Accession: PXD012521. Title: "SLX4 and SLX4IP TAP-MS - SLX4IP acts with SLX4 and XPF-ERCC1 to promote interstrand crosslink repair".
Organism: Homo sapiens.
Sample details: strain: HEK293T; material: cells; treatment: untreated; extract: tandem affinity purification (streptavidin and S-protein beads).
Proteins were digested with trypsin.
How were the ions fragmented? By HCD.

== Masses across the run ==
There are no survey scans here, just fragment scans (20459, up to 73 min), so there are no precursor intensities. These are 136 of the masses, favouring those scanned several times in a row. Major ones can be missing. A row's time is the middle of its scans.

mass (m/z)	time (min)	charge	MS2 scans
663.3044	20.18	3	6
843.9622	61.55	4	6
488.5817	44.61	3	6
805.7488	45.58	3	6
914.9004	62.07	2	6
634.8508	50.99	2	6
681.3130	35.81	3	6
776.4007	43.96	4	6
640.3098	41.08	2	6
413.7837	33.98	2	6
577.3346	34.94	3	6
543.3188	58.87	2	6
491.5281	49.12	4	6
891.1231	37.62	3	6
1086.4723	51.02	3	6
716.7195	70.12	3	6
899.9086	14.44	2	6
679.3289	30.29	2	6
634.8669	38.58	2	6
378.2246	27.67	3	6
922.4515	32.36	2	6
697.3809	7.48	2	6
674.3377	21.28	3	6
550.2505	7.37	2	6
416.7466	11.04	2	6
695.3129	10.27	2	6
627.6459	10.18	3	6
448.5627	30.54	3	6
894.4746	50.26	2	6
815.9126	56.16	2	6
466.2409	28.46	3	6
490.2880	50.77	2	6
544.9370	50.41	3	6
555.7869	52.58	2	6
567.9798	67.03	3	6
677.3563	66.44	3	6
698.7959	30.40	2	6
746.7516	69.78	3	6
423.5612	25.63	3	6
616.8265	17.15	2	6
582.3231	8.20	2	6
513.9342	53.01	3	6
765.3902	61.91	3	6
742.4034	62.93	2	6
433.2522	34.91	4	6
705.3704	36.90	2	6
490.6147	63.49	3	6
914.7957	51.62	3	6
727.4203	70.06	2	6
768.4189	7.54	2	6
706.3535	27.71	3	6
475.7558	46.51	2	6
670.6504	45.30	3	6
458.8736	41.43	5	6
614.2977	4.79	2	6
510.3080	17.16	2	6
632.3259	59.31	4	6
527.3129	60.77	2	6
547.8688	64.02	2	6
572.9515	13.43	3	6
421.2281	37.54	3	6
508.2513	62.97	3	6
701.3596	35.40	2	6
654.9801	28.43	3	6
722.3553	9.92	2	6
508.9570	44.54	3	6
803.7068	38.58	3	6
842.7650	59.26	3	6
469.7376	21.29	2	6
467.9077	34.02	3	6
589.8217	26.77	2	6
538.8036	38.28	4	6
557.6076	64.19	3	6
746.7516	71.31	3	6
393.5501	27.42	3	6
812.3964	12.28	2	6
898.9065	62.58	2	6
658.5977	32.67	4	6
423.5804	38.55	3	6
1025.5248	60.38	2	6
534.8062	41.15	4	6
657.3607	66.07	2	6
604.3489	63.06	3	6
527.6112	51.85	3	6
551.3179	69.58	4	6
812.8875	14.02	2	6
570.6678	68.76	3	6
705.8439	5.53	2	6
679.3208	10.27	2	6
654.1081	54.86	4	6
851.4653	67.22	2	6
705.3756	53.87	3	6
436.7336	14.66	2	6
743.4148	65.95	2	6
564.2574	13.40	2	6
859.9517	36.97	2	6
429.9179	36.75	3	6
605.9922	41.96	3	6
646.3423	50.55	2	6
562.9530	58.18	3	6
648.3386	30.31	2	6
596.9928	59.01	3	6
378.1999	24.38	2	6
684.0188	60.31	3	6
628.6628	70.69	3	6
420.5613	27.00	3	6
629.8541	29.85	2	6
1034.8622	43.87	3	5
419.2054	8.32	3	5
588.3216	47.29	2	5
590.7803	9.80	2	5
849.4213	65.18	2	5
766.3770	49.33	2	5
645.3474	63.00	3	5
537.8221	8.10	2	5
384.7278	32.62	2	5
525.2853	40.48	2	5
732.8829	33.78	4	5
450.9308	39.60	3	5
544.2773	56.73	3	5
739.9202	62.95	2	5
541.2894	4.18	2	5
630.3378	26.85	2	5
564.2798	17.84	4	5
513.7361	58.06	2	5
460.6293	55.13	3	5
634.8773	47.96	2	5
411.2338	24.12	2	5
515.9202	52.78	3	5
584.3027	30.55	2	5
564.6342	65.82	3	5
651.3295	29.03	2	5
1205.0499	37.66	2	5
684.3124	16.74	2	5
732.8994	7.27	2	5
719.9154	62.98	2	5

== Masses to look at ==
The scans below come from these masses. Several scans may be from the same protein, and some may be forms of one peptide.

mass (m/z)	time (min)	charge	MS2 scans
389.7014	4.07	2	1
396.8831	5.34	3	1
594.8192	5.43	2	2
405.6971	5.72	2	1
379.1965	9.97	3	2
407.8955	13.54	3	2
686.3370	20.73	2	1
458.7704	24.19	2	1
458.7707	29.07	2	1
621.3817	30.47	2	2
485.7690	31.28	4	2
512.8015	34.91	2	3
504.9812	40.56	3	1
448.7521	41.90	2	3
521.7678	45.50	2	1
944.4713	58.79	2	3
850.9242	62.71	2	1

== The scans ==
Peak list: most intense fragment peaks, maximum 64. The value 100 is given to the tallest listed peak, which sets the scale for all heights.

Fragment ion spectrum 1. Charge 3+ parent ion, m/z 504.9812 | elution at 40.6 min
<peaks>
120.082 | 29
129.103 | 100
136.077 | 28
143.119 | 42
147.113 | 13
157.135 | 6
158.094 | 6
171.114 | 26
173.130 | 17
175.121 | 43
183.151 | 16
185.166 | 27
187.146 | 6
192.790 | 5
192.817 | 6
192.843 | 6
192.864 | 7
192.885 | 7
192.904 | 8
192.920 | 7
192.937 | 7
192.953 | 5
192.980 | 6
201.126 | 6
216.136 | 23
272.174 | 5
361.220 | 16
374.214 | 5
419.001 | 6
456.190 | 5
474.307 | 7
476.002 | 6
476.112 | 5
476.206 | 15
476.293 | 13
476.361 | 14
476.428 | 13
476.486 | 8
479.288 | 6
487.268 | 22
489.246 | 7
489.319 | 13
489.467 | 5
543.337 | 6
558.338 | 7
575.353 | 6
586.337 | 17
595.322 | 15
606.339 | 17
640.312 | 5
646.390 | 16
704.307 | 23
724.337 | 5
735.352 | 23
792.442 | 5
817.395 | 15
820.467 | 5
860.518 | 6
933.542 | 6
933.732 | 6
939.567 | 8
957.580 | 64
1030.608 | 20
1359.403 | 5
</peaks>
Interpretation: GLVASKPTLATLSVR
Conf.: 99%
Also possible: none
Source protein: Nischarin (NISCH, Q9Y2I1)
Identified fragments:
mz,ion
175.121,y(1)
361.220,y(3)
474.307,y(4)
575.353,y(5)
646.390,y(6)
860.518,y(8)
957.580,y(9)
479.288,y(9)(2+)
543.337,y(10)(2+)
171.114,b(2)
158.094,y(1)-NH3
939.567,y(9)-H2O
143.119,a(2)

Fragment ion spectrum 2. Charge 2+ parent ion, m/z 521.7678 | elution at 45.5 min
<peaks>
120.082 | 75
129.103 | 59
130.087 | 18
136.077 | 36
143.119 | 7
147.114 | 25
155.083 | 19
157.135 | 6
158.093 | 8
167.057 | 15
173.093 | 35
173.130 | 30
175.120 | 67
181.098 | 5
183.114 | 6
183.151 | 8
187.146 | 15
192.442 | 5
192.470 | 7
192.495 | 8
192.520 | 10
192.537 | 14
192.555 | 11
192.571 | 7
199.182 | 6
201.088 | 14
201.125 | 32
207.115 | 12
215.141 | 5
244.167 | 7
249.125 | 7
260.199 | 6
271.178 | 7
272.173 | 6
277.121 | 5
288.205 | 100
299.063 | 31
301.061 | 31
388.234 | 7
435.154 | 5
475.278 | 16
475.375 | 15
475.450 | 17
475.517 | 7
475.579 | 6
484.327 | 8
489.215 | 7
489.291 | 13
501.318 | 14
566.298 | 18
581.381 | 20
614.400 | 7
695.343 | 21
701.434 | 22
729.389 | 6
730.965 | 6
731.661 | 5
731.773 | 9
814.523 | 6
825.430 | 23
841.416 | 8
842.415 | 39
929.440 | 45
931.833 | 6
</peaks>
Interpretation: ISFEYDLR
Conf.: 99%
Also possible: none
Source protein: Cell division control protein 45 homolog (CDC45, O75419)
Identified fragments:
mz,ion
175.120,y(1)
288.205,y(2)
566.298,y(4)
695.343,y(5)
842.415,y(6)
929.440,y(7)
201.125,b(2)
158.093,y(1)-NH3
271.178,y(2)-NH3
183.114,b(2)-H2O
173.130,a(2)
249.125,internal-FE-CO
277.121,internal-FE
120.082,immonium F
136.077,immonium Y

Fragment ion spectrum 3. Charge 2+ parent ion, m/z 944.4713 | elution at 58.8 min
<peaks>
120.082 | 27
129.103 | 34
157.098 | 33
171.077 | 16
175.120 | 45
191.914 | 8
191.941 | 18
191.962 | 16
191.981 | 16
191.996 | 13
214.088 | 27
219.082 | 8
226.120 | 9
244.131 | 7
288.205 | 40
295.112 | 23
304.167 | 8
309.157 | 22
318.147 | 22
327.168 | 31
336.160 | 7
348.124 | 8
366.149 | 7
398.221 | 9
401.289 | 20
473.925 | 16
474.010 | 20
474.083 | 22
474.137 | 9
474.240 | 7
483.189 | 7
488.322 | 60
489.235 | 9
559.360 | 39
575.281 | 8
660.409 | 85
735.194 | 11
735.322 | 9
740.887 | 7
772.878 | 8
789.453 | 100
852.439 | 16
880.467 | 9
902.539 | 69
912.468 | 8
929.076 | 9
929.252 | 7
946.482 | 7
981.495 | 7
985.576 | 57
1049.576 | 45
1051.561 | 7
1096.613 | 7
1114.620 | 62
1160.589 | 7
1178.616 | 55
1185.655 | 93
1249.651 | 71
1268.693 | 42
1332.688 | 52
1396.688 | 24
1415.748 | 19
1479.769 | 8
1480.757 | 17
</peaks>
Interpretation: GVSTFM[Oxidation]AEM[Oxidation]LETASILR
Conf.: 99%
Also possible: none
Source protein: DNA mismatch repair protein Msh2 (MSH2, P43246)
Identified fragments:
mz,ion
175.120,y(1)
288.205,y(2)
401.289,y(3)
488.322,y(4)
559.360,y(5)
660.409,y(6)
789.453,y(7)
902.539,y(8)
1049.576,y(9)
1178.616,y(10)
1249.651,y(11)
1396.688,y(12)
157.098,b(2)
244.131,b(3)
985.576,y(9)-CH4SO
1114.620,y(10)-CH4SO
1185.655,y(11)-CH4SO
1332.688,y(12)-CH4SO
1479.769,y(13)-CH4SO
226.120,b(3)-H2O
327.168,b(4)-H2O
474.240,b(5)-H2O
129.103,a(2)
912.468,precursor-CH4SO(2+)
219.082,internal-M[Oxidation]A
295.112,internal-FM[Oxidation]
318.147,internal-STF-H2O
336.160,internal-STF
348.124,internal-M[Oxidation]AE
366.149,internal-FM[Oxidation]A
120.082,immonium F

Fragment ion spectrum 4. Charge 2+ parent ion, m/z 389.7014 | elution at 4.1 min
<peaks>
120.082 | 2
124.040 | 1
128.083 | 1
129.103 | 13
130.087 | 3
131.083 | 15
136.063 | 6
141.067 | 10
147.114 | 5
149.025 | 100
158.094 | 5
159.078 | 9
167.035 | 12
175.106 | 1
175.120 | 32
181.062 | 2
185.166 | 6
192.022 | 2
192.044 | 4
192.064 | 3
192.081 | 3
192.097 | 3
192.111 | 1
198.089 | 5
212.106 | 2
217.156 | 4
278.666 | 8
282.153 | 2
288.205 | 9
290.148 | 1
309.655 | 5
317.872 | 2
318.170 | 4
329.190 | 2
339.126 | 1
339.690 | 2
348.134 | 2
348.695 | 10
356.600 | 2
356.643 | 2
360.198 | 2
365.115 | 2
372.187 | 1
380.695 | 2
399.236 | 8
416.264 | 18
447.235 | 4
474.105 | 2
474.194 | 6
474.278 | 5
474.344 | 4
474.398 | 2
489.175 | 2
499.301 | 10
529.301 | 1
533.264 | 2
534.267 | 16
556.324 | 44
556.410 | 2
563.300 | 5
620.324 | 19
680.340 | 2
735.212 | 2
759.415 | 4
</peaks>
Interpretation: GTGM[Oxidation]QIR
Conf.: 85%
Also possible: another sequence or form (15%)
Source protein: DnaJ homolog subfamily A member 1 (DNAJA1, P31689)
Identified fragments:
mz,ion
175.120,y(1)
288.205,y(2)
416.264,y(3)
563.300,y(4)
282.153,y(4)(2+)
620.324,y(5)
159.078,b(2)
158.094,y(1)-NH3
399.236,y(3)-NH3
499.301,y(4)-CH4SO
556.324,y(5)-CH4SO
141.067,b(2)-H2O
198.089,b(3)-H2O
131.083,a(2)
380.695,precursor-H2O(2+)

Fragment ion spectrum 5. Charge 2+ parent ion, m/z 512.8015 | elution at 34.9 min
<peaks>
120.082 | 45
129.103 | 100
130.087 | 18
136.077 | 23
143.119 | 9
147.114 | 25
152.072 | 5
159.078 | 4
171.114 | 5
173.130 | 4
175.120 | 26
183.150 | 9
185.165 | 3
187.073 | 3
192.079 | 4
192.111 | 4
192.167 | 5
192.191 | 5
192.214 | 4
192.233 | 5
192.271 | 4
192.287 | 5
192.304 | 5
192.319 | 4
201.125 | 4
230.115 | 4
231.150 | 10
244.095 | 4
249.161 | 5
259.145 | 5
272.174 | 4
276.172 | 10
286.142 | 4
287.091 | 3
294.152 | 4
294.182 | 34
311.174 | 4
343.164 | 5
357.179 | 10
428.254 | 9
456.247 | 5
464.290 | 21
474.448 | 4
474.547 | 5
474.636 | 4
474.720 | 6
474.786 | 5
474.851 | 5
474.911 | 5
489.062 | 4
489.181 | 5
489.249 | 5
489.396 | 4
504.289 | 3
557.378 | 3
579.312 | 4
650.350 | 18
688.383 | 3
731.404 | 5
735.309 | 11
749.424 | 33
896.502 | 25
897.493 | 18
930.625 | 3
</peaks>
Interpretation: KFVADGIFK
Conf.: 99%
Also possible: none
Source protein: Small ribosomal subunit protein uS3 (RPS3, P23396)
Identified fragments:
mz,ion
147.114,y(1)
294.182,y(2)
464.290,y(4)
579.312,y(5)
650.350,y(6)
749.424,y(7)
896.502,y(8)
276.172,b(2)
731.404,b(7)
129.103,y(1)-H2O
130.087,y(1)-NH3
259.145,b(2)-NH3
504.289,precursor-NH3(2+)
244.095,internal-ADG
286.142,internal-VAD
343.164,internal-VADG
357.179,internal-ADGI
120.082,immonium F

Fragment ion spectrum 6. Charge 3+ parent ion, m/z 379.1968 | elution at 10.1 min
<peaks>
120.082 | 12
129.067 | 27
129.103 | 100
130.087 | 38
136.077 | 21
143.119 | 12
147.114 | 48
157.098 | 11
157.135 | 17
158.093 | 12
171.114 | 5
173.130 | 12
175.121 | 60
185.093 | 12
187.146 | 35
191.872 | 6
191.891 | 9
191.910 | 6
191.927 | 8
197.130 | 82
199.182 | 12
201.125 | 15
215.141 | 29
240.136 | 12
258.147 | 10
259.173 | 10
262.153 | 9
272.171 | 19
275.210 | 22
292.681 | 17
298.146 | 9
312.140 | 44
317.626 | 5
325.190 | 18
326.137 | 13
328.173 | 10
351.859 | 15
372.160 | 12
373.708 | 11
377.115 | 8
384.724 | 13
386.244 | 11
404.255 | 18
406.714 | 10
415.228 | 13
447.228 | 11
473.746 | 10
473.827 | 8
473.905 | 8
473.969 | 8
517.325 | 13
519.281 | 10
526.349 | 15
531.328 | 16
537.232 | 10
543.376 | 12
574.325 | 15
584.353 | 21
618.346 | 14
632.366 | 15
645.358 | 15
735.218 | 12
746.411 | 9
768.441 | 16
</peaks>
Interpretation: EIM[Oxidation]NDLEKK
Conf.: 99%
Also possible: none
Source protein: DNA mismatch repair protein Msh2 (MSH2, P43246)
Identified fragments:
mz,ion
147.114,y(1)
275.210,y(2)
404.255,y(3)
259.173,y(4)(2+)
632.366,y(5)
746.411,y(6)
373.708,y(6)(2+)
447.228,y(7)(2+)
129.103,y(1)-H2O
130.087,y(1)-NH3
386.244,y(3)-H2O
415.228,y(7)-CH4SO(2+)
372.160,b(3)-H2O
215.141,a(2)
377.115,internal-M[Oxidation]ND

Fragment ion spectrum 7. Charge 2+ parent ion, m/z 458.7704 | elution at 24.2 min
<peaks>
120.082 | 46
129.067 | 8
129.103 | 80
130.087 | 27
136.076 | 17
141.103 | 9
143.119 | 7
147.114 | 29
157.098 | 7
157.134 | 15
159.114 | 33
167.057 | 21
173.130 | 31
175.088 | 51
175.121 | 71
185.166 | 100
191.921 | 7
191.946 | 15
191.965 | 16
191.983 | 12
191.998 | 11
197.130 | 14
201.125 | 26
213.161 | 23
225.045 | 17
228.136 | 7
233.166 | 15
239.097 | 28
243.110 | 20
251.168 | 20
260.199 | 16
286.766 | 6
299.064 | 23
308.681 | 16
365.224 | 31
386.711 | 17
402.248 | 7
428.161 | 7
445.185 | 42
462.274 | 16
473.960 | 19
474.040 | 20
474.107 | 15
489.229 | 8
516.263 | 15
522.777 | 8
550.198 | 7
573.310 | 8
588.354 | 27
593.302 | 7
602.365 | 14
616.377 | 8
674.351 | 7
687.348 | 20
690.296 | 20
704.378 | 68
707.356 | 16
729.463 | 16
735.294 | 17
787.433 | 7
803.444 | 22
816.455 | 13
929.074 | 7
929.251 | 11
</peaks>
Interpretation: LVNQW[Oxidation]IK
Conf.: 90%
Also possible: none
Source protein: DNA mismatch repair protein Msh2 (MSH2, P43246)
Identified fragments:
mz,ion
147.114,y(1)
260.199,y(2)
462.274,y(3)
704.378,y(5)
803.444,y(6)
213.161,b(2)
129.103,y(1)-H2O
130.087,y(1)-NH3
573.310,y(4)-NH3
687.348,y(5)-NH3
185.166,a(2)
445.185,internal-NQW[Oxidation]

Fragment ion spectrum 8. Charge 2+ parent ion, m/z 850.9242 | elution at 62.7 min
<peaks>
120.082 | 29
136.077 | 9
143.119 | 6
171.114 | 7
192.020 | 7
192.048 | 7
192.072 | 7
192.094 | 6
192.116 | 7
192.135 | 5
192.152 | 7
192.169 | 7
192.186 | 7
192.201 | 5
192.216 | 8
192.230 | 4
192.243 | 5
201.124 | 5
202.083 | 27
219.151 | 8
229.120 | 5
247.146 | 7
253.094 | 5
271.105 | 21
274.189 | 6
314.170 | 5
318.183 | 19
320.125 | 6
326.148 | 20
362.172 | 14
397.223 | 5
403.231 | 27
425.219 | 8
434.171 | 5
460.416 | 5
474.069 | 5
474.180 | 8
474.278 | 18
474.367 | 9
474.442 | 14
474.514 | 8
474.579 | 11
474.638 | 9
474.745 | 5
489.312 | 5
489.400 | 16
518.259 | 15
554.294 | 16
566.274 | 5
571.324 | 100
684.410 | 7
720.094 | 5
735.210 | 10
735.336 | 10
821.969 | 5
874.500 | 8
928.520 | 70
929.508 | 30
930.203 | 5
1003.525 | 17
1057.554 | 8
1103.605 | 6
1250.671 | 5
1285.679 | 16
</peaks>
Interpretation: not identified

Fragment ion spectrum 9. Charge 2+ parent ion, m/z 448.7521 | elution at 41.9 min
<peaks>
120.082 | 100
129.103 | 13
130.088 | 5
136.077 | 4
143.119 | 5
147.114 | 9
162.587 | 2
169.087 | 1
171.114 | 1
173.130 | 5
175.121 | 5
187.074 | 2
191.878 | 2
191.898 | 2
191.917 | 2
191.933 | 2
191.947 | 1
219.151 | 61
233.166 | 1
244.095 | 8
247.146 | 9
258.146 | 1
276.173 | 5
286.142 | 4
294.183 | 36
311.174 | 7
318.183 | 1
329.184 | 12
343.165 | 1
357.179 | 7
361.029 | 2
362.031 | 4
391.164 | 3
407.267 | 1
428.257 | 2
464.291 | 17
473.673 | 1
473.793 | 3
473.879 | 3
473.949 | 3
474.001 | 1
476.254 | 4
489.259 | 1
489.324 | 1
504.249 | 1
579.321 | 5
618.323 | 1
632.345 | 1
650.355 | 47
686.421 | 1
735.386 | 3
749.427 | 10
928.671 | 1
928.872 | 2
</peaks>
Compared with scan 5, the neutral mass is about 128.10 Da lighter. The peaks in common include that scan's y(1), y(2), y(4), y(5), y(6) and y(7).
Interpretation: FVADGIFK
Conf.: 99%
Also possible: none
Source protein: Small ribosomal subunit protein uS3 (RPS3, P23396)
Identified fragments:
mz,ion
147.114,y(1)
294.183,y(2)
407.267,y(3)
464.291,y(4)
579.321,y(5)
650.355,y(6)
749.427,y(7)
247.146,b(2)
318.183,b(3)
129.103,y(1)-H2O
130.088,y(1)-NH3
276.173,y(2)-H2O
632.345,y(6)-H2O
219.151,a(2)
143.119,internal-VA-CO
171.114,internal-VA
187.074,internal-AD
244.095,internal-ADG
286.142,internal-VAD
343.165,internal-VADG
357.179,internal-ADGI
120.082,immonium F

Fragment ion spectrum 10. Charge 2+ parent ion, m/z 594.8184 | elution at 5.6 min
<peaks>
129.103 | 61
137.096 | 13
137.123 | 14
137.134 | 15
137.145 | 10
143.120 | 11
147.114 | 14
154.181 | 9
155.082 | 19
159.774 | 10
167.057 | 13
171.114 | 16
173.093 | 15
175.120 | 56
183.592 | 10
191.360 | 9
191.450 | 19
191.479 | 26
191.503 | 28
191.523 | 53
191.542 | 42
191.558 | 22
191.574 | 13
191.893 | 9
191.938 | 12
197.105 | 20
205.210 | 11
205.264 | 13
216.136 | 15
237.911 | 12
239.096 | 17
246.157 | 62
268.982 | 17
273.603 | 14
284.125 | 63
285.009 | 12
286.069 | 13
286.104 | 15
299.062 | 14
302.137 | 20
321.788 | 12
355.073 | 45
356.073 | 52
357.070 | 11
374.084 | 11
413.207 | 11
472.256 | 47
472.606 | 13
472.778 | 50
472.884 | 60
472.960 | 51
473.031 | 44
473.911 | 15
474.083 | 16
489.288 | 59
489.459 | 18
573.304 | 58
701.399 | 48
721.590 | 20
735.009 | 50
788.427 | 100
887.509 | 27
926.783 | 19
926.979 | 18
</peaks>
Interpretation: ATEVSKTPEAR
Conf.: 99%
Also possible: none
Source protein: Melanoma-associated antigen D2 (MAGED2, Q9UNF1)
Identified fragments:
mz,ion
175.120,y(1)
246.157,y(2)
472.256,y(4)
573.304,y(5)
701.399,y(6)
788.427,y(7)
887.509,y(8)
173.093,b(2)
302.137,b(3)
155.082,b(2)-H2O
284.125,b(3)-H2O

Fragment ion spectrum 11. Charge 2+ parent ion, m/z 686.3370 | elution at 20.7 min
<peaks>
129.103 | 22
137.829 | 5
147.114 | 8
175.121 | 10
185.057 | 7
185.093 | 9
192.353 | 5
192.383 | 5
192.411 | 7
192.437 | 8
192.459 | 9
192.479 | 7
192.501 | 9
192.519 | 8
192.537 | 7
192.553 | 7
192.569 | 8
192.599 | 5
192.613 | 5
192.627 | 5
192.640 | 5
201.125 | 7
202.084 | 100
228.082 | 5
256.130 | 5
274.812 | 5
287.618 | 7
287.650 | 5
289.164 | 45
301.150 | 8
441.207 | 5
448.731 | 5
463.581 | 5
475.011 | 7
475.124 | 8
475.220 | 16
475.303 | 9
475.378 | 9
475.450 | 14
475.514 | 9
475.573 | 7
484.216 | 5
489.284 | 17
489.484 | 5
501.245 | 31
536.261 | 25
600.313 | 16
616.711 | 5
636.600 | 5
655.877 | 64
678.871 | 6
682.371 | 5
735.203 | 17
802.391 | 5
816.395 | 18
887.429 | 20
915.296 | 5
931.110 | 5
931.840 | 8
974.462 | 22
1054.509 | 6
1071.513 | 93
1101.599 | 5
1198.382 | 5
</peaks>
Interpretation: SNVPSASEVPDNR
Conf.: 99%
Also possible: none
Source protein: E3 ubiquitin-protein ligase MARCHF7 (MARCHF7, Q9H992)
Identified fragments:
mz,ion
175.121,y(1)
289.164,y(2)
501.245,y(4)
600.313,y(5)
816.395,y(7)
887.429,y(8)
974.462,y(9)
1071.513,y(10)
536.261,y(10)(2+)
202.084,b(2)
301.150,b(3)
484.216,y(4)-NH3
185.057,b(2)-NH3
185.093,internal-PS
256.130,internal-PSA

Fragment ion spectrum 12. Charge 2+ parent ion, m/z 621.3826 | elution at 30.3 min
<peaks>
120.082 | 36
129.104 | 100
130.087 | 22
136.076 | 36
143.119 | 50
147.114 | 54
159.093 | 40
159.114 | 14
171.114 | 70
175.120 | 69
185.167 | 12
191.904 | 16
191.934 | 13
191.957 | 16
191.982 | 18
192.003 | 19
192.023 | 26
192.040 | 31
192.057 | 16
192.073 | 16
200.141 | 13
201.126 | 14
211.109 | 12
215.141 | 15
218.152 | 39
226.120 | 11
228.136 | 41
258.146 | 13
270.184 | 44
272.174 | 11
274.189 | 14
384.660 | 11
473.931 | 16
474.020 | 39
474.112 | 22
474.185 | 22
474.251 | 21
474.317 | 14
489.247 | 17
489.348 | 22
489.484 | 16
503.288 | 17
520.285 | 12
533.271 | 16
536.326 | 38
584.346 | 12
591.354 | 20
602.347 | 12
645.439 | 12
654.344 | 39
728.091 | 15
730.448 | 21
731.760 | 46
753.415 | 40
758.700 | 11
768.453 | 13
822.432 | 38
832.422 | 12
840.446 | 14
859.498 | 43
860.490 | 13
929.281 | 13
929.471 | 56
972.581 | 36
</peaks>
Interpretation: GIVLEKVGVEAK
Conf.: 99%
Also possible: none
Source protein: Small ribosomal subunit protein uS12 (RPS23, P62266)
Identified fragments:
mz,ion
147.114,y(1)
218.152,y(2)
503.288,y(5)
602.347,y(6)
730.448,y(7)
859.498,y(8)
972.581,y(9)
536.326,y(10)(2+)
171.114,b(2)
270.184,b(3)
129.104,y(1)-H2O
130.087,y(1)-NH3
200.141,y(2)-H2O
201.126,y(2)-NH3
584.346,y(6)-H2O
143.119,a(2)

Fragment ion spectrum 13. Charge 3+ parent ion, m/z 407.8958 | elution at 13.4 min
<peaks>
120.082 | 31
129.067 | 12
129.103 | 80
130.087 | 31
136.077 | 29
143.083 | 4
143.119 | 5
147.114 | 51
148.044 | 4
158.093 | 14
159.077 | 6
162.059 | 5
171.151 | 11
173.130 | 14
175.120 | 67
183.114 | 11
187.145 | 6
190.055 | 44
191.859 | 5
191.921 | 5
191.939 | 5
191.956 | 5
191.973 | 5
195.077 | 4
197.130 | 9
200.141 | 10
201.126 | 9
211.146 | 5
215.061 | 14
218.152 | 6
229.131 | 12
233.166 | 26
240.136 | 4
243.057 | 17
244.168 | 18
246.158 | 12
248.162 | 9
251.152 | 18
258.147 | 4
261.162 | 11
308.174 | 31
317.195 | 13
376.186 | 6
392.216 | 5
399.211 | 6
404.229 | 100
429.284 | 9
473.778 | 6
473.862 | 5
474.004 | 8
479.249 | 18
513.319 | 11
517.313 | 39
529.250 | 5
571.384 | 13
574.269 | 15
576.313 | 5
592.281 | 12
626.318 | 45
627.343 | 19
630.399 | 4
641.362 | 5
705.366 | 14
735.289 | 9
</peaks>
Interpretation: KM[Oxidation]QSTLISAAR
Conf.: 99%
Also possible: none
Source protein: DNA mismatch repair protein Msh2 (MSH2, P43246)
Identified fragments:
mz,ion
175.120,y(1)
246.158,y(2)
317.195,y(3)
404.229,y(4)
517.313,y(5)
630.399,y(6)
473.778,y(9)(2+)
592.281,b(5)
705.366,b(6)
158.093,y(1)-NH3
229.131,y(2)-NH3
574.269,b(5)-H2O
641.362,b(6)-CH4SO

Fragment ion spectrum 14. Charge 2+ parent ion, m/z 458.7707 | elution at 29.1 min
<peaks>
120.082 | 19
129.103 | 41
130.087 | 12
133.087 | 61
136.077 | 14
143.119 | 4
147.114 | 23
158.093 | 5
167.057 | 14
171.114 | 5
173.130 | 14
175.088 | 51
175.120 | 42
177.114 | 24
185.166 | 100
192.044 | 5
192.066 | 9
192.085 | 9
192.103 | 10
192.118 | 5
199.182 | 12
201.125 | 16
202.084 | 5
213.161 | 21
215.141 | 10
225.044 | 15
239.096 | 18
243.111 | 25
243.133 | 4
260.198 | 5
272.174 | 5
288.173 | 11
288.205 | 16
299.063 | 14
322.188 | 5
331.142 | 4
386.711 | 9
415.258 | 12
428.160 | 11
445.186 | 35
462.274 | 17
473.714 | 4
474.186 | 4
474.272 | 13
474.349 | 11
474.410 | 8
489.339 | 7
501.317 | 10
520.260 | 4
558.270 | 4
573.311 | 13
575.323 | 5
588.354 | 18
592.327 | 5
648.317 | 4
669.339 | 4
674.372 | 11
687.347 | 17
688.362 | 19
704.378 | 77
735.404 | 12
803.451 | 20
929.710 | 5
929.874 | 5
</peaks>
The same precursor as scan 7, but 5 min later. Shared peaks include that scan's b(2), y(1), y(2), y(3), y(5) and y(6).
Interpretation: LVNQW[Oxidation]IK
Conf.: 90%
Also possible: none
Source protein: DNA mismatch repair protein Msh2 (MSH2, P43246)
Identified fragments:
mz,ion
147.114,y(1)
260.198,y(2)
462.274,y(3)
704.378,y(5)
803.451,y(6)
213.161,b(2)
129.103,y(1)-H2O
130.087,y(1)-NH3
573.311,y(4)-NH3
687.347,y(5)-NH3
185.166,a(2)
445.186,internal-NQW[Oxidation]
558.270,internal-NQW[Oxidation]I

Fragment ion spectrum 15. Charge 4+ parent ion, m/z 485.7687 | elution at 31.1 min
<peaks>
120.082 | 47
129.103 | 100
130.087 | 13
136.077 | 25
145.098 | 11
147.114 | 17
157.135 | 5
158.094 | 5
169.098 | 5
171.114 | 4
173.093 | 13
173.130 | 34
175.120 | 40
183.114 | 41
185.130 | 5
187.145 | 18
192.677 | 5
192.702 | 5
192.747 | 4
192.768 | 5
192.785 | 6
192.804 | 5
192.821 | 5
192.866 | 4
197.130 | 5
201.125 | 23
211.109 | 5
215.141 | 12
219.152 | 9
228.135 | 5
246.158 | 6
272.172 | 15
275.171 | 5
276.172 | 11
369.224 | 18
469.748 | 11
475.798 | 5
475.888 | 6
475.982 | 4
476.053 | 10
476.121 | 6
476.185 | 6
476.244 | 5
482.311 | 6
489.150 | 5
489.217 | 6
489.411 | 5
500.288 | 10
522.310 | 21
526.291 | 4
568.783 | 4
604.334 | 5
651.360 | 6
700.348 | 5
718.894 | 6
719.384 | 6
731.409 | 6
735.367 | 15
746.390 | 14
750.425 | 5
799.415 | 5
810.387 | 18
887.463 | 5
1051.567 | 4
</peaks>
Interpretation: EVFKTQGVIKYM[Oxidation]GPAGAK
Conf.: 90%
Also possible: none
Source protein: DNA mismatch repair protein Msh2 (MSH2, P43246)
Identified fragments:
mz,ion
147.114,y(1)
275.171,y(3)
500.288,y(6)
810.387,y(8)
469.748,y(9)(2+)
1051.567,y(10)
526.291,y(10)(2+)
604.334,y(12)(2+)
718.894,y(14)(2+)
129.103,y(1)-H2O
130.087,y(1)-NH3
746.390,y(8)-CH4SO
211.109,b(2)-H2O
201.125,a(2)
120.082,immonium F
136.077,immonium Y

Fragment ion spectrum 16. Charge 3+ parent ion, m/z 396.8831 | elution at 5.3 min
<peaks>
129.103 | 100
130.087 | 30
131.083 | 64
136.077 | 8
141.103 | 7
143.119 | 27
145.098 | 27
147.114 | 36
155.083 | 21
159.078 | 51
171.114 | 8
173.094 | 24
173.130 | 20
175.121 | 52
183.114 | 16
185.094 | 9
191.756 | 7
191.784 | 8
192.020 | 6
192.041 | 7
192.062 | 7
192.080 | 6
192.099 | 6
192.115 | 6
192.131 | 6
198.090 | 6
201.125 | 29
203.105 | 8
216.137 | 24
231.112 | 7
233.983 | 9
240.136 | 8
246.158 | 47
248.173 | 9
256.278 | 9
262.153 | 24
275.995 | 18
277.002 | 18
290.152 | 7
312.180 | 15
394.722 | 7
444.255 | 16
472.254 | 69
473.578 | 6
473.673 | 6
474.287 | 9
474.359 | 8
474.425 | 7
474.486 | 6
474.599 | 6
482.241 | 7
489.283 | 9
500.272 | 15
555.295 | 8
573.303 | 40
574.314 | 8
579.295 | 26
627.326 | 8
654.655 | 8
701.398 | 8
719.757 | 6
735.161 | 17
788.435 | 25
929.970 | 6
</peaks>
Same neutral mass as scan 10, in a different charge state and at about the same time. Recurring here: scan 10's b(2), y(1), y(2), y(4), y(5), y(6) and y(7).
Interpretation: ATEVSKTPEAR
Conf.: 99%
Also possible: none
Source protein: Melanoma-associated antigen D2 (MAGED2, Q9UNF1)
Identified fragments:
mz,ion
175.121,y(1)
246.158,y(2)
472.254,y(4)
573.303,y(5)
701.398,y(6)
788.435,y(7)
394.722,y(7)(2+)
444.255,y(8)(2+)
173.094,b(2)
555.295,y(5)-H2O
155.083,b(2)-H2O
145.098,a(2)

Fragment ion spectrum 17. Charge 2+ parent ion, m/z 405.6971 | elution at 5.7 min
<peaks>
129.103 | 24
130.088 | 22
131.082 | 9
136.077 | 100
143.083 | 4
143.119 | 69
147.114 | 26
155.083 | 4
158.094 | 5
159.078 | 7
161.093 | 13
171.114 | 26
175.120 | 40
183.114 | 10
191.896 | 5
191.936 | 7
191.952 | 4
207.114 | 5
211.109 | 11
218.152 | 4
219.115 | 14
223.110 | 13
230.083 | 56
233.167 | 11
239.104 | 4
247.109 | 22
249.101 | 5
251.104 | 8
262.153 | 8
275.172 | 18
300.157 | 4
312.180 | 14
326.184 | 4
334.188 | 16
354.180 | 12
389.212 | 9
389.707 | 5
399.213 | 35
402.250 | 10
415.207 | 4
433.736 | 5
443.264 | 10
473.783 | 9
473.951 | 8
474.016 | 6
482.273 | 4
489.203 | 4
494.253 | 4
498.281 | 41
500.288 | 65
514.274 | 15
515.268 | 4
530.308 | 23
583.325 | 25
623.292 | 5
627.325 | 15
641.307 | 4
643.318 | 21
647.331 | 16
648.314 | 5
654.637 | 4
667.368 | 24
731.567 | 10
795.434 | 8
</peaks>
Relative to scan 15, this peptide measures about 1129.67 Da lighter. The peaks in common include scan 15's y(1), y(3) and y(6).
Interpretation: YM[Oxidation]GPAGAK
Conf.: 99%
Also possible: none
Source protein: DNA mismatch repair protein Msh2 (MSH2, P43246)
Identified fragments:
mz,ion
147.114,y(1)
218.152,y(2)
275.172,y(3)
443.264,y(5)
500.288,y(6)
647.331,y(7)
129.103,y(1)-H2O
130.088,y(1)-NH3
583.325,y(7)-CH4SO
247.109,b(2)-CH4SO
136.077,immonium Y

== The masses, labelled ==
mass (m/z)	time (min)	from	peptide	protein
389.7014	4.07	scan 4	GTGM[Oxidation]QIR	DNAJA1
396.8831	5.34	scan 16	ATEVSKTPEAR	MAGED2
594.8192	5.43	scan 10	ATEVSKTPEAR	MAGED2
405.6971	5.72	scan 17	YM[Oxidation]GPAGAK	MSH2
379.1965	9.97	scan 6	EIM[Oxidation]NDLEKK	MSH2
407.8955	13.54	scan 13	KM[Oxidation]QSTLISAAR	MSH2
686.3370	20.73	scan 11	SNVPSASEVPDNR	MARCHF7
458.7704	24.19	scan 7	LVNQW[Oxidation]IK	MSH2
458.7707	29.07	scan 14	LVNQW[Oxidation]IK	MSH2
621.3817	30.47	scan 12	GIVLEKVGVEAK	RPS23
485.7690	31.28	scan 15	EVFKTQGVIKYM[Oxidation]GPAGAK	MSH2
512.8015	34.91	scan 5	KFVADGIFK	RPS3
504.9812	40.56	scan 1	GLVASKPTLATLSVR	NISCH
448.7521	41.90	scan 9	FVADGIFK	RPS3
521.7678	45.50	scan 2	ISFEYDLR	CDC45
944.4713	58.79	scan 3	GVSTFM[Oxidation]AEM[Oxidation]LETASILR	MSH2
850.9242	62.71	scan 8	not assigned	-

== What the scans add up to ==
- Scans 3, 6, 7, 13, 14, 15 and 17: 6 peptides of DNA mismatch repair protein Msh2 (MSH2, P43246). These scans cover residues 56-73, 341-347, 483-501 and 721-737 of its 934 residues.
- Scans 5 and 9: 2 peptides of Small ribosomal subunit protein uS3 (RPS3, P23396). These scans cover residues 10-18 of its 243 residues.